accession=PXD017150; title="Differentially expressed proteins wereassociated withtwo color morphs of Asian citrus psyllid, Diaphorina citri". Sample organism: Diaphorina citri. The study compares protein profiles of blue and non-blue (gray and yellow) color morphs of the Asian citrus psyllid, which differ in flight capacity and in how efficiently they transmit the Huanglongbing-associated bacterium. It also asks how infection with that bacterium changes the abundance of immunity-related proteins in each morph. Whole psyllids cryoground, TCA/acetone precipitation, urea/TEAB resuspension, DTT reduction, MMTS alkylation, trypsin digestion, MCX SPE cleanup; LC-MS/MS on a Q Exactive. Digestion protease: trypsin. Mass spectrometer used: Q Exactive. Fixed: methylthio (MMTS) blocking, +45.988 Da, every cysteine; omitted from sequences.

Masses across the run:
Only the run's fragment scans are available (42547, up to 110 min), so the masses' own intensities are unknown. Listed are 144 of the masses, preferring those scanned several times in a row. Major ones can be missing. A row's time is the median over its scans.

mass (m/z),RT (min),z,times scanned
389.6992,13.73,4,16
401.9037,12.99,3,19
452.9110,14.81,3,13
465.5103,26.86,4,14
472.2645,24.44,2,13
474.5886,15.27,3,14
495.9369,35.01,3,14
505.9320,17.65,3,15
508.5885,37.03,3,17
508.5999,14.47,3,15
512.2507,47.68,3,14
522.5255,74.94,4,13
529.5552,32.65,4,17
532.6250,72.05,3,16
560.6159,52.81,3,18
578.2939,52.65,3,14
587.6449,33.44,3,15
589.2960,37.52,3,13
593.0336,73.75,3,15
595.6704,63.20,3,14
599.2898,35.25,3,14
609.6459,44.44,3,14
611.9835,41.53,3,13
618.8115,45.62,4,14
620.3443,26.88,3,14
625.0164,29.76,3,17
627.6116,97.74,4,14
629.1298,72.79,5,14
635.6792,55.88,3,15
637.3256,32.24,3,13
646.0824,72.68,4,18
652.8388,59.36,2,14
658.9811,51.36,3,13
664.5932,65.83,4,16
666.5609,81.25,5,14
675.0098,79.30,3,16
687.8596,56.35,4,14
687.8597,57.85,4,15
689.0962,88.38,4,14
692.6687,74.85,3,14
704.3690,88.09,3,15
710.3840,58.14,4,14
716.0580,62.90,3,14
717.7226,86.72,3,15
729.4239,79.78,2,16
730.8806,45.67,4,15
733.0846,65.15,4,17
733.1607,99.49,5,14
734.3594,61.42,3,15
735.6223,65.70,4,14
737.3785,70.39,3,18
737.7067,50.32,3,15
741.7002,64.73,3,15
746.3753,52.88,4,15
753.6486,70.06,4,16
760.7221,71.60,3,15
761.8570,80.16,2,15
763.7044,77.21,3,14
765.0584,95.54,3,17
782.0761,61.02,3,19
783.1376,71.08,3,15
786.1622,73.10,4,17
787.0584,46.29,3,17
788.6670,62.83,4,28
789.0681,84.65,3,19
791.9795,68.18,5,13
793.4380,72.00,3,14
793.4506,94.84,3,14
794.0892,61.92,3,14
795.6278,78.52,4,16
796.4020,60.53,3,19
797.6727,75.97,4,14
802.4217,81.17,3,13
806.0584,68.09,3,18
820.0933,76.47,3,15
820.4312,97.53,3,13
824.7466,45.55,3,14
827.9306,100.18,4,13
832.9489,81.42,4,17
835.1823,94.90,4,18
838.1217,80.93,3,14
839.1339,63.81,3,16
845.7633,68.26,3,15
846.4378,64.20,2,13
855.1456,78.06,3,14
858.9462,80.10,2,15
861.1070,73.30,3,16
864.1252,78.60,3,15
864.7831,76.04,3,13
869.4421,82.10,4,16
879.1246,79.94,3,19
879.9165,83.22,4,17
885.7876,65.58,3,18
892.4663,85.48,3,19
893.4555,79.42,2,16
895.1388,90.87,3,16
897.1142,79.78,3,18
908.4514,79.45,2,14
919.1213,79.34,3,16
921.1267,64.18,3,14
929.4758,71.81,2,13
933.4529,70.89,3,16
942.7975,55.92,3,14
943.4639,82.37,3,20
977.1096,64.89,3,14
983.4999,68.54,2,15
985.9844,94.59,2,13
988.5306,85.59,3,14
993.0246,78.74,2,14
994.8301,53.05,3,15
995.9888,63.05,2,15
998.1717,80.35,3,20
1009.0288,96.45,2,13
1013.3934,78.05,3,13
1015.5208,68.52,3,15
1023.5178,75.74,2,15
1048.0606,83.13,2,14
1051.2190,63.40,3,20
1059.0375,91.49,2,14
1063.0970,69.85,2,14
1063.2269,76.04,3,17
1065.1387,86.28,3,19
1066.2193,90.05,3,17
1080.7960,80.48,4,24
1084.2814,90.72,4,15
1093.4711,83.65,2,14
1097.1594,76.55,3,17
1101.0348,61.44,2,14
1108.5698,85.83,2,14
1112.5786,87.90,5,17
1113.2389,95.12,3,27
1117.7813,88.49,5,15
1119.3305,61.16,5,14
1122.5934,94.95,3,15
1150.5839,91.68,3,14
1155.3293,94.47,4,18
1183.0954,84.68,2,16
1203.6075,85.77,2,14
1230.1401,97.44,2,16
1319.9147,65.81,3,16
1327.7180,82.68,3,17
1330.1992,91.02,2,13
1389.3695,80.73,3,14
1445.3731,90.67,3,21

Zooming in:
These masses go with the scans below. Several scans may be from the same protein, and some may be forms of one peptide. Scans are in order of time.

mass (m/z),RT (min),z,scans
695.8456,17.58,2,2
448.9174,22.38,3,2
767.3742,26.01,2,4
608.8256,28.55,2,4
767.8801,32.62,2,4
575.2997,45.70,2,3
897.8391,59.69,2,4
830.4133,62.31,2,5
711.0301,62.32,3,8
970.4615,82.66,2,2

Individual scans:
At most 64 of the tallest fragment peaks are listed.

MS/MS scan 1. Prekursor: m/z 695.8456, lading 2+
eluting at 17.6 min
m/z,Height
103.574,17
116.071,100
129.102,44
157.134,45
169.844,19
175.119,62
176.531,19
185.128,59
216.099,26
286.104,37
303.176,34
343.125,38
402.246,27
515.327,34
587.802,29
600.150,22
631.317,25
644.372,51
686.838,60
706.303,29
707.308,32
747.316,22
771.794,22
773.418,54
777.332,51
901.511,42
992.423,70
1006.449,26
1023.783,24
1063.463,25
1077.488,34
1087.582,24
Suggested sequence: [+42.0106]-SSSGEKEELVQR, probability 99%
Source protein: LOW QUALITY PROTEIN: filamin-B-like (LOC103516441, A0A3Q0JCG6)
Annotated peaks: 175.119 y1, 286.104 b3-H2O, 303.176 y2, 343.125 b4-H2O, 402.246 y3, 515.327 y4, 587.802 y10^2+, 631.317 y11^2+, 644.372 y5, 686.838 precursor-H2O^2+, 747.316 b7, 773.418 y6, 901.511 y7, 1087.582 y9

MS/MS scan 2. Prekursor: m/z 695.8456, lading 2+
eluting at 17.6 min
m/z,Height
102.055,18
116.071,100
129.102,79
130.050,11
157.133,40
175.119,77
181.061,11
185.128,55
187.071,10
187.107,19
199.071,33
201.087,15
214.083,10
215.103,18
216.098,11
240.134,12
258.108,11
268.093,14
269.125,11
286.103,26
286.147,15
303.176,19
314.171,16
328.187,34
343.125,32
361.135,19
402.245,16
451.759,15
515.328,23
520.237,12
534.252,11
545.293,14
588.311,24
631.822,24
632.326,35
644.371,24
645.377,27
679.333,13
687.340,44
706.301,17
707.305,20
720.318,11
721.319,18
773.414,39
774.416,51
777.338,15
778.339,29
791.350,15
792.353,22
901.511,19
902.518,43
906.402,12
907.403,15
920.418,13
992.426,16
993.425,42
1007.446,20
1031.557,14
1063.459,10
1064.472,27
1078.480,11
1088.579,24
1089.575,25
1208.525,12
The same precursor as scan 1 and at about the same time. Recurring here: that scan's y1, y2, y3, y4, y5, y6 and y7.
Suggested sequence: [+42.0106]-SSSGEKEELVQR, probability 99%
Source protein: LOW QUALITY PROTEIN: filamin-B-like (LOC103516441, A0A3Q0JCG6)
Annotated peaks: 102.055 a1, 130.050 b1, 175.119 y1, 199.071 b2-H2O, 286.103 b3-H2O, 286.147 y2-NH3, 303.176 y2, 343.125 b4-H2O, 361.135 b4, 402.245 y3, 515.328 y4, 644.371 y5, 773.414 y6, 901.511 y7

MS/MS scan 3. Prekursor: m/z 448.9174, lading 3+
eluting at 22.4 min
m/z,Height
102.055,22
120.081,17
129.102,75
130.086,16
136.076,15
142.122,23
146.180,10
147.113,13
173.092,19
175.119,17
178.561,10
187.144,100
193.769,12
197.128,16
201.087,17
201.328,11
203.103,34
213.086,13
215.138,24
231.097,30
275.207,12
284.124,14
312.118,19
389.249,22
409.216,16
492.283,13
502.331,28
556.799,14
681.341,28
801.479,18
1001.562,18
Suggested sequence: LTEAEEAVLNKK, probability 99%
Source protein: 40S ribosomal protein S8-like (LOC103510507, A0A3Q0IVQ7)
Annotated peaks: 102.055 E immonium, 129.102 y1-H2O, 130.086 y1-NH3, 147.113 y1, 173.092 int EA-CO, 187.144 a2, 197.128 b2-H2O, 201.087 int EA, 203.103 int TE-CO, 213.086 int TE-H2O, 215.138 b2, 231.097 int TE, 275.207 y2, 389.249 y3, 502.331 y4, 556.799 y10-H2O^2+, 801.479 y7, 1001.562 y9

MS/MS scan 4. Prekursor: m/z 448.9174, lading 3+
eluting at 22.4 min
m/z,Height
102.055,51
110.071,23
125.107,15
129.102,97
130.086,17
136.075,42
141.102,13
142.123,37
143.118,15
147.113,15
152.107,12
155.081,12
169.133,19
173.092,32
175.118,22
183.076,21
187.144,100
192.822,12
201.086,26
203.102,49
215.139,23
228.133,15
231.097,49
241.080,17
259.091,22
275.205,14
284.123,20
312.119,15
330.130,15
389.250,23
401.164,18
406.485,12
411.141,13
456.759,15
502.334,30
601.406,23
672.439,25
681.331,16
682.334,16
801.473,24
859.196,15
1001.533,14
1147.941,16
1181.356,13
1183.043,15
The same precursor as scan 3 and at about the same time. Shared peaks include scan 3's b2, y1, y2, y3 and y4.
Suggested sequence: LTEAEEAVLNKK, probability 99%
Source protein: 40S ribosomal protein S8-like (LOC103510507, A0A3Q0IVQ7)
Annotated peaks: 102.055 E immonium, 129.102 y1-H2O, 130.086 y1-NH3, 147.113 y1, 187.144 a2, 215.139 b2, 275.205 y2, 312.119 int EAE-H2O, 330.130 int EAE, 389.250 y3, 401.164 int AEEA, 456.759 y8-H2O^2+, 502.334 y4, 601.406 y5, 672.439 y6

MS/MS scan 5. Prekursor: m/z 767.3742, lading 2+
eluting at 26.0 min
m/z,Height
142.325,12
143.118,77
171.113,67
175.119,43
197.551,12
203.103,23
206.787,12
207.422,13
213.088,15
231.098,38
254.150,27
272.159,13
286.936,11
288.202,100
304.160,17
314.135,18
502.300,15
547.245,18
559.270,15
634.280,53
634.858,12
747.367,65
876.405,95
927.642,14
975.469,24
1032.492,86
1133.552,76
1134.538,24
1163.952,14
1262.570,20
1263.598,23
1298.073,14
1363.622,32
Suggested sequence: AVTETGVELSNEER, probability 99%
Source protein: LOW QUALITY PROTEIN: filamin-B-like (LOC103516441, A0A3Q0JCG6)
Annotated peaks: 143.118 a2, 171.113 b2, 175.119 y1, 203.103 int TE-CO, 213.088 int TE-H2O, 231.098 int TE, 254.150 b3-H2O, 272.159 b3, 304.160 y2, 547.245 y4, 559.270 b6, 634.280 y5, 747.367 y6, 876.405 y7, 975.469 y8, 1032.492 y9, 1133.552 y10, 1262.570 y11, 1363.622 y12

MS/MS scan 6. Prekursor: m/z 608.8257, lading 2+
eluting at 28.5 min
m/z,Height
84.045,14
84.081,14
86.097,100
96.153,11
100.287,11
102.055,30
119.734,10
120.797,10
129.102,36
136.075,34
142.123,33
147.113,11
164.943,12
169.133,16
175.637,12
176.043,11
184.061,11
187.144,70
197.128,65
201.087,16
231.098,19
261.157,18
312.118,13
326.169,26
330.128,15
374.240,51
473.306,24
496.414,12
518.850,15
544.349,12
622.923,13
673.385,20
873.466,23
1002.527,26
Compared with scan 3, the neutral mass is about 128.09 Da lighter. Recurring here: scan 3's y1. Shifted by that mass: scan 3's y3 to 261.157 (y2 here), y4 to 374.240 (y3 here), y7 to 673.385 (y6 here), y9 to 873.466 (y8 here).
Suggested sequence: LTEAEEAVLNK, probability 99%
Source protein: 40S ribosomal protein S8-like (LOC103510507, A0A3Q0IVQ7)
Annotated peaks: 84.045 E-H2O immonium, 84.081 K-NH3 immonium, 86.097 L/I immonium, 102.055 E immonium, 129.102 y1-H2O, 147.113 y1, 187.144 a2, 197.128 b2-H2O, 201.087 int EA, 231.098 int TE, 261.157 y2, 312.118 int EAE-H2O, 326.169 b3-H2O, 330.128 int EAE, 374.240 y3, 473.306 y4, 544.349 y5, 673.385 y6, 873.466 y8, 1002.527 y9

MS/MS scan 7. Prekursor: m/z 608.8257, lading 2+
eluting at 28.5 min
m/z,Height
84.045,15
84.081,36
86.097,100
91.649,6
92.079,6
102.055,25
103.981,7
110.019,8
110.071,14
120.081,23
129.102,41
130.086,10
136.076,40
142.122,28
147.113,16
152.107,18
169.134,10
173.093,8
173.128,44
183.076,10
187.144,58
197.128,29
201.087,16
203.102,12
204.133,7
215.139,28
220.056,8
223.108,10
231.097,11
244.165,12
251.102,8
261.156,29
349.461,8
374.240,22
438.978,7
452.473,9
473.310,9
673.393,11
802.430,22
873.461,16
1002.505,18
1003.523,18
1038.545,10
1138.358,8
The same precursor as scan 6 and at about the same time. Shared peaks include that scan's y1, y2, y3, y4, y6, y8 and y9.
Suggested sequence: LTEAEEAVLNK, probability 99%
Source protein: 40S ribosomal protein S8-like (LOC103510507, A0A3Q0IVQ7)
Annotated peaks: 84.045 E-H2O immonium, 84.081 K-NH3 immonium, 86.097 L/I immonium, 102.055 E immonium, 129.102 y1-H2O, 130.086 y1-NH3, 147.113 y1, 173.093 int EA-CO, 183.076 int EA-H2O, 187.144 a2, 197.128 b2-H2O, 201.087 int EA, 203.102 int TE-CO, 215.139 b2, 231.097 int TE, 261.156 y2, 374.240 y3, 473.310 y4, 673.393 y6, 802.430 y7, 873.461 y8, 1002.505 y9

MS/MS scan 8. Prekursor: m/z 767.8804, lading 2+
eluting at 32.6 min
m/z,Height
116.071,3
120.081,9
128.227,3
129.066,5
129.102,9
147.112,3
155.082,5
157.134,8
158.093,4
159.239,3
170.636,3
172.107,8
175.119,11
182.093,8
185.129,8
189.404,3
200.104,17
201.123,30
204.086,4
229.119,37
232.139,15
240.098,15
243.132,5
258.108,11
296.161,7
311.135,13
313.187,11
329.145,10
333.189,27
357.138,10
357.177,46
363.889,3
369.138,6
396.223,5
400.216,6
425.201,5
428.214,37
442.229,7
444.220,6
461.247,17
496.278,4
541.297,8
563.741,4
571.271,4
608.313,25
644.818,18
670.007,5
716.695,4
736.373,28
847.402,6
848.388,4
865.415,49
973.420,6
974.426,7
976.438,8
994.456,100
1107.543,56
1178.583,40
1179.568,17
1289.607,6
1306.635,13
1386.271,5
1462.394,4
Suggested sequence: VEQAIEEQFQTGR, probability 99%
Source protein: 40S ribosomal protein S8-like (LOC103510507, A0A3Q0IVQ7)
Annotated peaks: 120.081 F immonium, 157.134 int AI-CO, 158.093 y1-NH3, 172.107 int QA-CO, 175.119 y1, 185.129 int AI, 200.104 int QA, 201.123 a2, 229.119 b2, 232.139 y2, 240.098 int EQ-H2O, 243.132 int IE, 258.108 int EQ, 311.135 int EQA-H2O, 313.187 int QAI, 329.145 int EQA, 333.189 y3, 357.177 b3, 400.216 a4, 428.214 b4, 442.229 int EQAI, 444.220 y4-NH3, 461.247 y4, 541.297 b5, 608.313 y5, 644.818 y11-H2O^2+, 736.373 y6, 847.402 y7-H2O, 848.388 y7-NH3, 865.415 y7, 976.438 y8-H2O, 994.456 y8, 1107.543 y9, 1178.583 y10, 1289.607 y11-NH3, 1306.635 y11

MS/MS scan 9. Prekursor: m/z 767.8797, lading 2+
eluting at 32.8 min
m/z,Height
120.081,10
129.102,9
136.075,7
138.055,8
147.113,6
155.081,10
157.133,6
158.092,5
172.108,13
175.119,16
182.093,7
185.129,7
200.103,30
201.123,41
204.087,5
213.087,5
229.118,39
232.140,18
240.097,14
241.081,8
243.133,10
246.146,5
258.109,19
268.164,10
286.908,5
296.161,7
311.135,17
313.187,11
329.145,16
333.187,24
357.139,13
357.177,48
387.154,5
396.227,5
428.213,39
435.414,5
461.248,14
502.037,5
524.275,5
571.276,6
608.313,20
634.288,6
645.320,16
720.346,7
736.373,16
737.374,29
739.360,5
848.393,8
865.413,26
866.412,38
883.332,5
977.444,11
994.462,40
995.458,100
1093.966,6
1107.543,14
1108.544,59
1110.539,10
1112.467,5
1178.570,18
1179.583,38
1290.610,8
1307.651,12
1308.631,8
Same precursor as scan 8 and at about the same time. Shared peaks include scan 8's y3, y4, y5, y6, y7, y8, y9 and y10.
Suggested sequence: VEQAIEEQFQTGR, probability 99%
Source protein: 40S ribosomal protein S8-like (LOC103510507, A0A3Q0IVQ7)
Annotated peaks: 120.081 F immonium, 157.133 int AI-CO, 158.092 y1-NH3, 172.108 int QA-CO, 175.119 y1, 185.129 int AI, 200.103 int QA, 201.123 a2, 229.118 b2, 232.140 y2, 240.097 int EQ-H2O, 243.133 int IE, 258.109 int EQ, 311.135 int EQA-H2O, 313.187 int QAI, 329.145 int EQA, 333.187 y3, 357.177 b3, 428.213 b4, 461.248 y4, 524.275 b5-NH3, 608.313 y5, 736.373 y6, 848.393 y7-NH3, 865.413 y7, 994.462 y8, 1107.543 y9, 1178.570 y10

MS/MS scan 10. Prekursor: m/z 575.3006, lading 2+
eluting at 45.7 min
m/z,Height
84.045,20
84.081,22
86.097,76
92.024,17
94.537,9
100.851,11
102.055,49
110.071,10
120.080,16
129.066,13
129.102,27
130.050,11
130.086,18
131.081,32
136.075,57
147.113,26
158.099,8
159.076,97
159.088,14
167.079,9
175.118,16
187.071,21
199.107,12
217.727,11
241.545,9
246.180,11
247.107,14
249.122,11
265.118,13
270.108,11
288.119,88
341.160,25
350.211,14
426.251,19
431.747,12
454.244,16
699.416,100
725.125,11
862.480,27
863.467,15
Suggested sequence: TGEYPWGIVK, probability 99%
Source protein: Probable medium-chain specific acyl-CoA dehydrogenase, mitochondrial (LOC113471594, A0A3Q0JIS9)
Annotated peaks: 84.045 E-H2O immonium, 84.081 K-NH3 immonium, 86.097 L/I immonium, 102.055 E immonium, 129.102 y1-H2O, 130.086 y1-NH3, 131.081 a2, 136.075 Y immonium, 147.113 y1, 159.076 b2, 187.071 int GE, 246.180 y2, 270.108 b3-H2O, 288.119 b3, 341.160 int PWG, 350.211 y6^2+, 431.747 y7^2+, 454.244 int PWGI, 699.416 y6, 862.480 y7

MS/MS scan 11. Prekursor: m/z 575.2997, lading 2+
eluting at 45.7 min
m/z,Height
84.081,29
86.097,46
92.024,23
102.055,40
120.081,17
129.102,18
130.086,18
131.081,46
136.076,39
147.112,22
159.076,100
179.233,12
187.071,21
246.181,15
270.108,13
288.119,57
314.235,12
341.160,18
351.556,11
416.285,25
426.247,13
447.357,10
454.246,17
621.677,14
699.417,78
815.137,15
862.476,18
The same precursor as scan 10 and at about the same time. The peaks in common include that scan's b2, b3, y1, y2, y6 and y7.
Suggested sequence: TGEYPWGIVK, probability 99%
Source protein: Probable medium-chain specific acyl-CoA dehydrogenase, mitochondrial (LOC113471594, A0A3Q0JIS9)
Annotated peaks: 84.081 K-NH3 immonium, 86.097 L/I immonium, 102.055 E immonium, 129.102 y1-H2O, 130.086 y1-NH3, 131.081 a2, 136.076 Y immonium, 147.112 y1, 159.076 b2, 187.071 int GE, 246.181 y2, 270.108 b3-H2O, 288.119 b3, 341.160 int PWG, 416.285 y4, 454.246 int PWGI, 699.417 y6, 862.476 y7

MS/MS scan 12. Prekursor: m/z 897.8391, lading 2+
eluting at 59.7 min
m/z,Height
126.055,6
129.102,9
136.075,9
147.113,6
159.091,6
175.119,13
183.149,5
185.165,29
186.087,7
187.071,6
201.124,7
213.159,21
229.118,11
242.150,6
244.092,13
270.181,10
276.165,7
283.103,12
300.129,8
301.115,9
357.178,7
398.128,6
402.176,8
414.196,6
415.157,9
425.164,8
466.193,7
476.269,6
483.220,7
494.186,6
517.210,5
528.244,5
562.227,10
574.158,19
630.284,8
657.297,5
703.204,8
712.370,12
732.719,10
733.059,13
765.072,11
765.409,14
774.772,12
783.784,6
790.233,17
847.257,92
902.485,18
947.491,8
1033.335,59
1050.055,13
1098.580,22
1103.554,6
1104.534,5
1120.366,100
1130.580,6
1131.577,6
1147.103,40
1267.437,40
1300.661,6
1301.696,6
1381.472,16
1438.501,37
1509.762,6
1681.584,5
Suggested sequence: IDQGNFSWGSECCTR, probability 99%
Source protein: 40S ribosomal protein S8-like (LOC103510507, A0A3Q0IVQ7)
Annotated peaks: 159.091 W immonium, 175.119 y1, 186.087 int QG, 201.124 a2, 229.118 b2, 244.092 int DQ, 276.165 y2, 300.129 int QGN, 301.115 int DQG, 357.178 b3, 414.196 b4, 415.157 int DQGN, 425.164 y3, 528.244 b5, 574.158 y4, 657.297 b6-H2O, 703.204 y5, 774.772 y13-H2O^2+, 783.784 y13^2+, 790.233 y6, 847.257 y7, 1033.335 y8, 1120.366 y9, 1267.437 y10, 1381.472 y11, 1438.501 y12, 1681.584 y14

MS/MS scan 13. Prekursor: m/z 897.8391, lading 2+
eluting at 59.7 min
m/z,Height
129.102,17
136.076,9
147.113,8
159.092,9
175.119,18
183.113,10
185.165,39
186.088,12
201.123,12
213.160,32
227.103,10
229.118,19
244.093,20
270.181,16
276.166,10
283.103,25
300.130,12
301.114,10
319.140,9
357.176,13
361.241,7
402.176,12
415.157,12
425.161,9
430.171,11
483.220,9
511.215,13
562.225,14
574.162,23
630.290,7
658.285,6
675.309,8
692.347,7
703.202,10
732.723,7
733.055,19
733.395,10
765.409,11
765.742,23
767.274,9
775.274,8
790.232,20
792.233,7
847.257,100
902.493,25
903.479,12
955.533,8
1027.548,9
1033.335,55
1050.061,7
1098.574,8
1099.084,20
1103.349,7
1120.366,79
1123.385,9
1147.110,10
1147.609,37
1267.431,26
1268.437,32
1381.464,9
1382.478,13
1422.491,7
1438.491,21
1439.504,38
Same precursor as scan 12 and at about the same time. Shared peaks include scan 12's y5, y6, y7, y8, y9, y10, y11 and y12.
Suggested sequence: IDQGNFSWGSECCTR, probability 99%
Source protein: 40S ribosomal protein S8-like (LOC103510507, A0A3Q0IVQ7)
Annotated peaks: 159.092 W immonium, 175.119 y1, 186.088 int QG, 201.123 a2, 229.118 b2, 244.093 int DQ, 276.166 y2, 300.130 int QGN, 301.114 int DQG, 319.140 int GNF, 357.176 b3, 415.157 int DQGN, 425.161 y3, 511.215 b5-NH3, 574.162 y4, 658.285 b6-NH3, 675.309 b6, 703.202 y5, 775.274 y13-NH3^2+, 790.232 y6, 847.257 y7, 1033.335 y8, 1103.349 y9-NH3, 1120.366 y9, 1267.431 y10, 1268.437 y10 13C, 1381.464 y11, 1382.478 y11 13C, 1438.491 y12

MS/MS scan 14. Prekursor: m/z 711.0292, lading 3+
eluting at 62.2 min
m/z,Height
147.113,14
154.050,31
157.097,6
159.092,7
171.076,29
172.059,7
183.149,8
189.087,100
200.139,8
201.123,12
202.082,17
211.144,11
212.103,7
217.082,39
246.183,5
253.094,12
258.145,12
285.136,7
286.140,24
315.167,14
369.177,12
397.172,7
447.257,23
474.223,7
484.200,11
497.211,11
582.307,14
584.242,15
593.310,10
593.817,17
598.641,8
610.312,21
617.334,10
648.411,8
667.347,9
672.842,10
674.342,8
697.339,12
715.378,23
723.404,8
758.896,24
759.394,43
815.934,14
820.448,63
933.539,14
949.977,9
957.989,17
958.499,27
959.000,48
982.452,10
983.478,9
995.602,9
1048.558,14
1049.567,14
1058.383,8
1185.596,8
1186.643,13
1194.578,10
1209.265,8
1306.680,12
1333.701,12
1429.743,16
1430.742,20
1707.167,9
Suggested sequence: no peptide assigned

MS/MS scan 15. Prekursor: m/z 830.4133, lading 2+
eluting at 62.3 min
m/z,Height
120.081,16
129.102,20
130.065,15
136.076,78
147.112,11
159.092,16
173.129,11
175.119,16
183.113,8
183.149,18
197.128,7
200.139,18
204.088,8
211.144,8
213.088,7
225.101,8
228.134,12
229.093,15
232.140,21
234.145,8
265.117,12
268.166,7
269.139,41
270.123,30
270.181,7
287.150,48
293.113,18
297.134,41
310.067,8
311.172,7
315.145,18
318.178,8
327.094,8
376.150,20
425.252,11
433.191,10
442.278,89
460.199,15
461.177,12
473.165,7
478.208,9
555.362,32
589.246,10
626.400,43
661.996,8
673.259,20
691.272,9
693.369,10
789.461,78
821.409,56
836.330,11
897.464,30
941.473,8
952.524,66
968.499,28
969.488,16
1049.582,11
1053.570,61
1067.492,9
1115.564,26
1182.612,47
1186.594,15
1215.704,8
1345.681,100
Suggested sequence: QWYETYYALPIGR, probability 99%
Source protein: 40S ribosomal protein S8-like (LOC103510507, A0A3Q0IVQ7)
Annotated peaks: 136.076 Y immonium, 159.092 W immonium, 175.119 y1, 183.149 int LP-CO, 211.144 int LP, 232.140 y2, 265.117 int TY, 268.166 int PIG, 287.150 a2, 293.113 int YE, 297.134 b2-H2O, 315.145 b2, 425.252 y4-NH3, 442.278 y4, 460.199 b3-H2O, 461.177 b3-NH3, 478.208 b3, 555.362 y5, 589.246 b4-H2O, 626.400 y6, 691.272 b5-NH3, 789.461 y7, 821.409 precursor-H2O^2+, 952.524 y8, 1053.570 y9, 1182.612 y10, 1345.681 y11

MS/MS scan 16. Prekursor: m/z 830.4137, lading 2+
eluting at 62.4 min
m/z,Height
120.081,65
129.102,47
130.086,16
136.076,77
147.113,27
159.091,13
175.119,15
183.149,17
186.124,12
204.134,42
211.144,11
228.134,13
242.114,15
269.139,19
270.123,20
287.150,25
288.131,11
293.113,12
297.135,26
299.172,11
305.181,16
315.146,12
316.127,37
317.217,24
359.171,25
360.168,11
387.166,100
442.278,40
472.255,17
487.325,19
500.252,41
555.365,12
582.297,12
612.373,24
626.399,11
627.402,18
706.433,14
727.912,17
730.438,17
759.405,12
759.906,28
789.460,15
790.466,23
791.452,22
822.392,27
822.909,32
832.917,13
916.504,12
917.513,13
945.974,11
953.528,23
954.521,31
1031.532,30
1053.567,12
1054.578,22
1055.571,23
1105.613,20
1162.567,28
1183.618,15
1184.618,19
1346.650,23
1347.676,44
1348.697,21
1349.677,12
Same precursor as scan 15 and at about the same time. Shared peaks include scan 15's b2, y1, y4, y5, y6, y7 and y9.
Suggested sequence: QWYETYYALPIGR, probability 99%
Source protein: 40S ribosomal protein S8-like (LOC103510507, A0A3Q0IVQ7)
Annotated peaks: 136.076 Y immonium, 159.091 W immonium, 175.119 y1, 287.150 a2, 297.135 b2-H2O, 315.146 b2, 442.278 y4, 555.365 y5, 626.399 y6, 789.460 y7, 1053.567 y9

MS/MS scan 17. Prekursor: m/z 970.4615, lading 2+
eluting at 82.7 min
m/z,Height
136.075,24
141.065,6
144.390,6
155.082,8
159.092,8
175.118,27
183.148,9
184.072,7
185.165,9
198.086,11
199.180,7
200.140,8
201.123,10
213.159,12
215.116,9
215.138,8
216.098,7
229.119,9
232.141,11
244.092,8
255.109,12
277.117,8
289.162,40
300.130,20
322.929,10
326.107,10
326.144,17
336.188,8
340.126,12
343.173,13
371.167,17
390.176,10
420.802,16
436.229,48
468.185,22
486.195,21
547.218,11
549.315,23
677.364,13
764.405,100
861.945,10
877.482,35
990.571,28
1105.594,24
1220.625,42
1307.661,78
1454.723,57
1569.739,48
Suggested sequence: AGGGGADFSDDLISQLFGGR, probability 99%
Source protein: DnaJ homolog subfamily A member 2 (LOC103505428, A0A3Q0IQG3)
Annotated peaks: 175.118 y1, 198.086 int SQ-H2O, 201.123 int IS, 215.116 y2-NH3, 216.098 int SQ, 229.119 int DL, 232.141 y2, 244.092 int GAD, 289.162 y3, 300.130 b5, 343.173 a6, 371.167 b6, 436.229 y4, 468.185 b7-H2O, 486.195 b7, 549.315 y5, 677.364 y6, 764.405 y7, 877.482 y8, 990.571 y9, 1105.594 y10, 1220.625 y11, 1307.661 y12, 1454.723 y13, 1569.739 y14

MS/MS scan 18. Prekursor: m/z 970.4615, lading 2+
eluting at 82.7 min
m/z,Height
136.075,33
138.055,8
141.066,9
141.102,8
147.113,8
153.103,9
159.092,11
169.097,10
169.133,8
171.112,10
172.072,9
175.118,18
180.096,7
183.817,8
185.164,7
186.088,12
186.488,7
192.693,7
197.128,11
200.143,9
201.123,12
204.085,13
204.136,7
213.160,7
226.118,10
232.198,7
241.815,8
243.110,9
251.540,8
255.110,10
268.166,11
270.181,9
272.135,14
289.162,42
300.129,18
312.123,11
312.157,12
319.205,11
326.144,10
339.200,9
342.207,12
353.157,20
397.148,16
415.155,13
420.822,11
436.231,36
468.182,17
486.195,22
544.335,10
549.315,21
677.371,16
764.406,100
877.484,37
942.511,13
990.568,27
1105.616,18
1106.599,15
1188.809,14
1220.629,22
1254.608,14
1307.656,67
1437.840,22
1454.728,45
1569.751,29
The same precursor as scan 17 and at about the same time. Shared peaks include scan 17's y7, y8, y9, y10, y11, y12, y13 and y14.
Suggested sequence: AGGGGADFSDDLISQLFGGR, probability 99%
Source protein: DnaJ homolog subfamily A member 2 (LOC103505428, A0A3Q0IQG3)
Annotated peaks: 172.072 int GGG, 175.118 y1, 186.088 b3, 201.123 int IS, 243.110 b4, 272.135 y3-NH3, 289.162 y3, 300.129 b5, 353.157 b6-H2O, 436.231 y4, 468.182 b7-H2O, 486.195 b7, 549.315 y5, 677.371 y6, 764.406 y7, 877.484 y8, 990.568 y9, 1105.616 y10, 1220.629 y11, 1307.656 y12, 1454.728 y13, 1569.751 y14

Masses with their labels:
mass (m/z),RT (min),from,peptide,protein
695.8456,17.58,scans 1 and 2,[+42.0106]-SSSGEKEELVQR,LOW QUALITY PROTEIN: filamin-B-like (A0A3Q0JCG6)
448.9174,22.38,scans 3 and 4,LTEAEEAVLNKK,40S ribosomal protein S8-like (A0A3Q0IVQ7)
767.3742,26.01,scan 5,AVTETGVELSNEER,LOW QUALITY PROTEIN: filamin-B-like (A0A3Q0JCG6)
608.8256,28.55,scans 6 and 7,LTEAEEAVLNK,40S ribosomal protein S8-like (A0A3Q0IVQ7)
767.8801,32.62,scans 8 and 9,VEQAIEEQFQTGR,40S ribosomal protein S8-like (A0A3Q0IVQ7)
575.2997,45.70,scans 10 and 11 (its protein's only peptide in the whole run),TGEYPWGIVK,"Probable medium-chain specific acyl-CoA dehydrogenase, mitochondrial (A0A3Q0JIS9) (rests on one peptide)"
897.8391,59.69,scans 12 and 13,IDQGNFSWGSECCTR,40S ribosomal protein S8-like (A0A3Q0IVQ7)
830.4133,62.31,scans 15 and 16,QWYETYYALPIGR,40S ribosomal protein S8-like (A0A3Q0IVQ7)
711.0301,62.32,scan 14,unassigned,-
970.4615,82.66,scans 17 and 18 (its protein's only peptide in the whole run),AGGGGADFSDDLISQLFGGR,DnaJ homolog subfamily A member 2 (A0A3Q0IQG3) (rests on one peptide)

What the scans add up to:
- Scans 1, 2 and 5: 2 peptides of LOW QUALITY PROTEIN: filamin-B-like (LOC103516441, A0A3Q0JCG6). These scans cover residues 1373-1384 and 1403-1416 of its 1631 residues.
- Scans 3, 4, 6, 7, 8, 9, 12, 13, 15 and 16: 5 peptides of 40S ribosomal protein S8-like (LOC103510507, A0A3Q0IVQ7). These scans cover residues 23-37, 74-86, 92-103 and 121-133 of its 149 residues.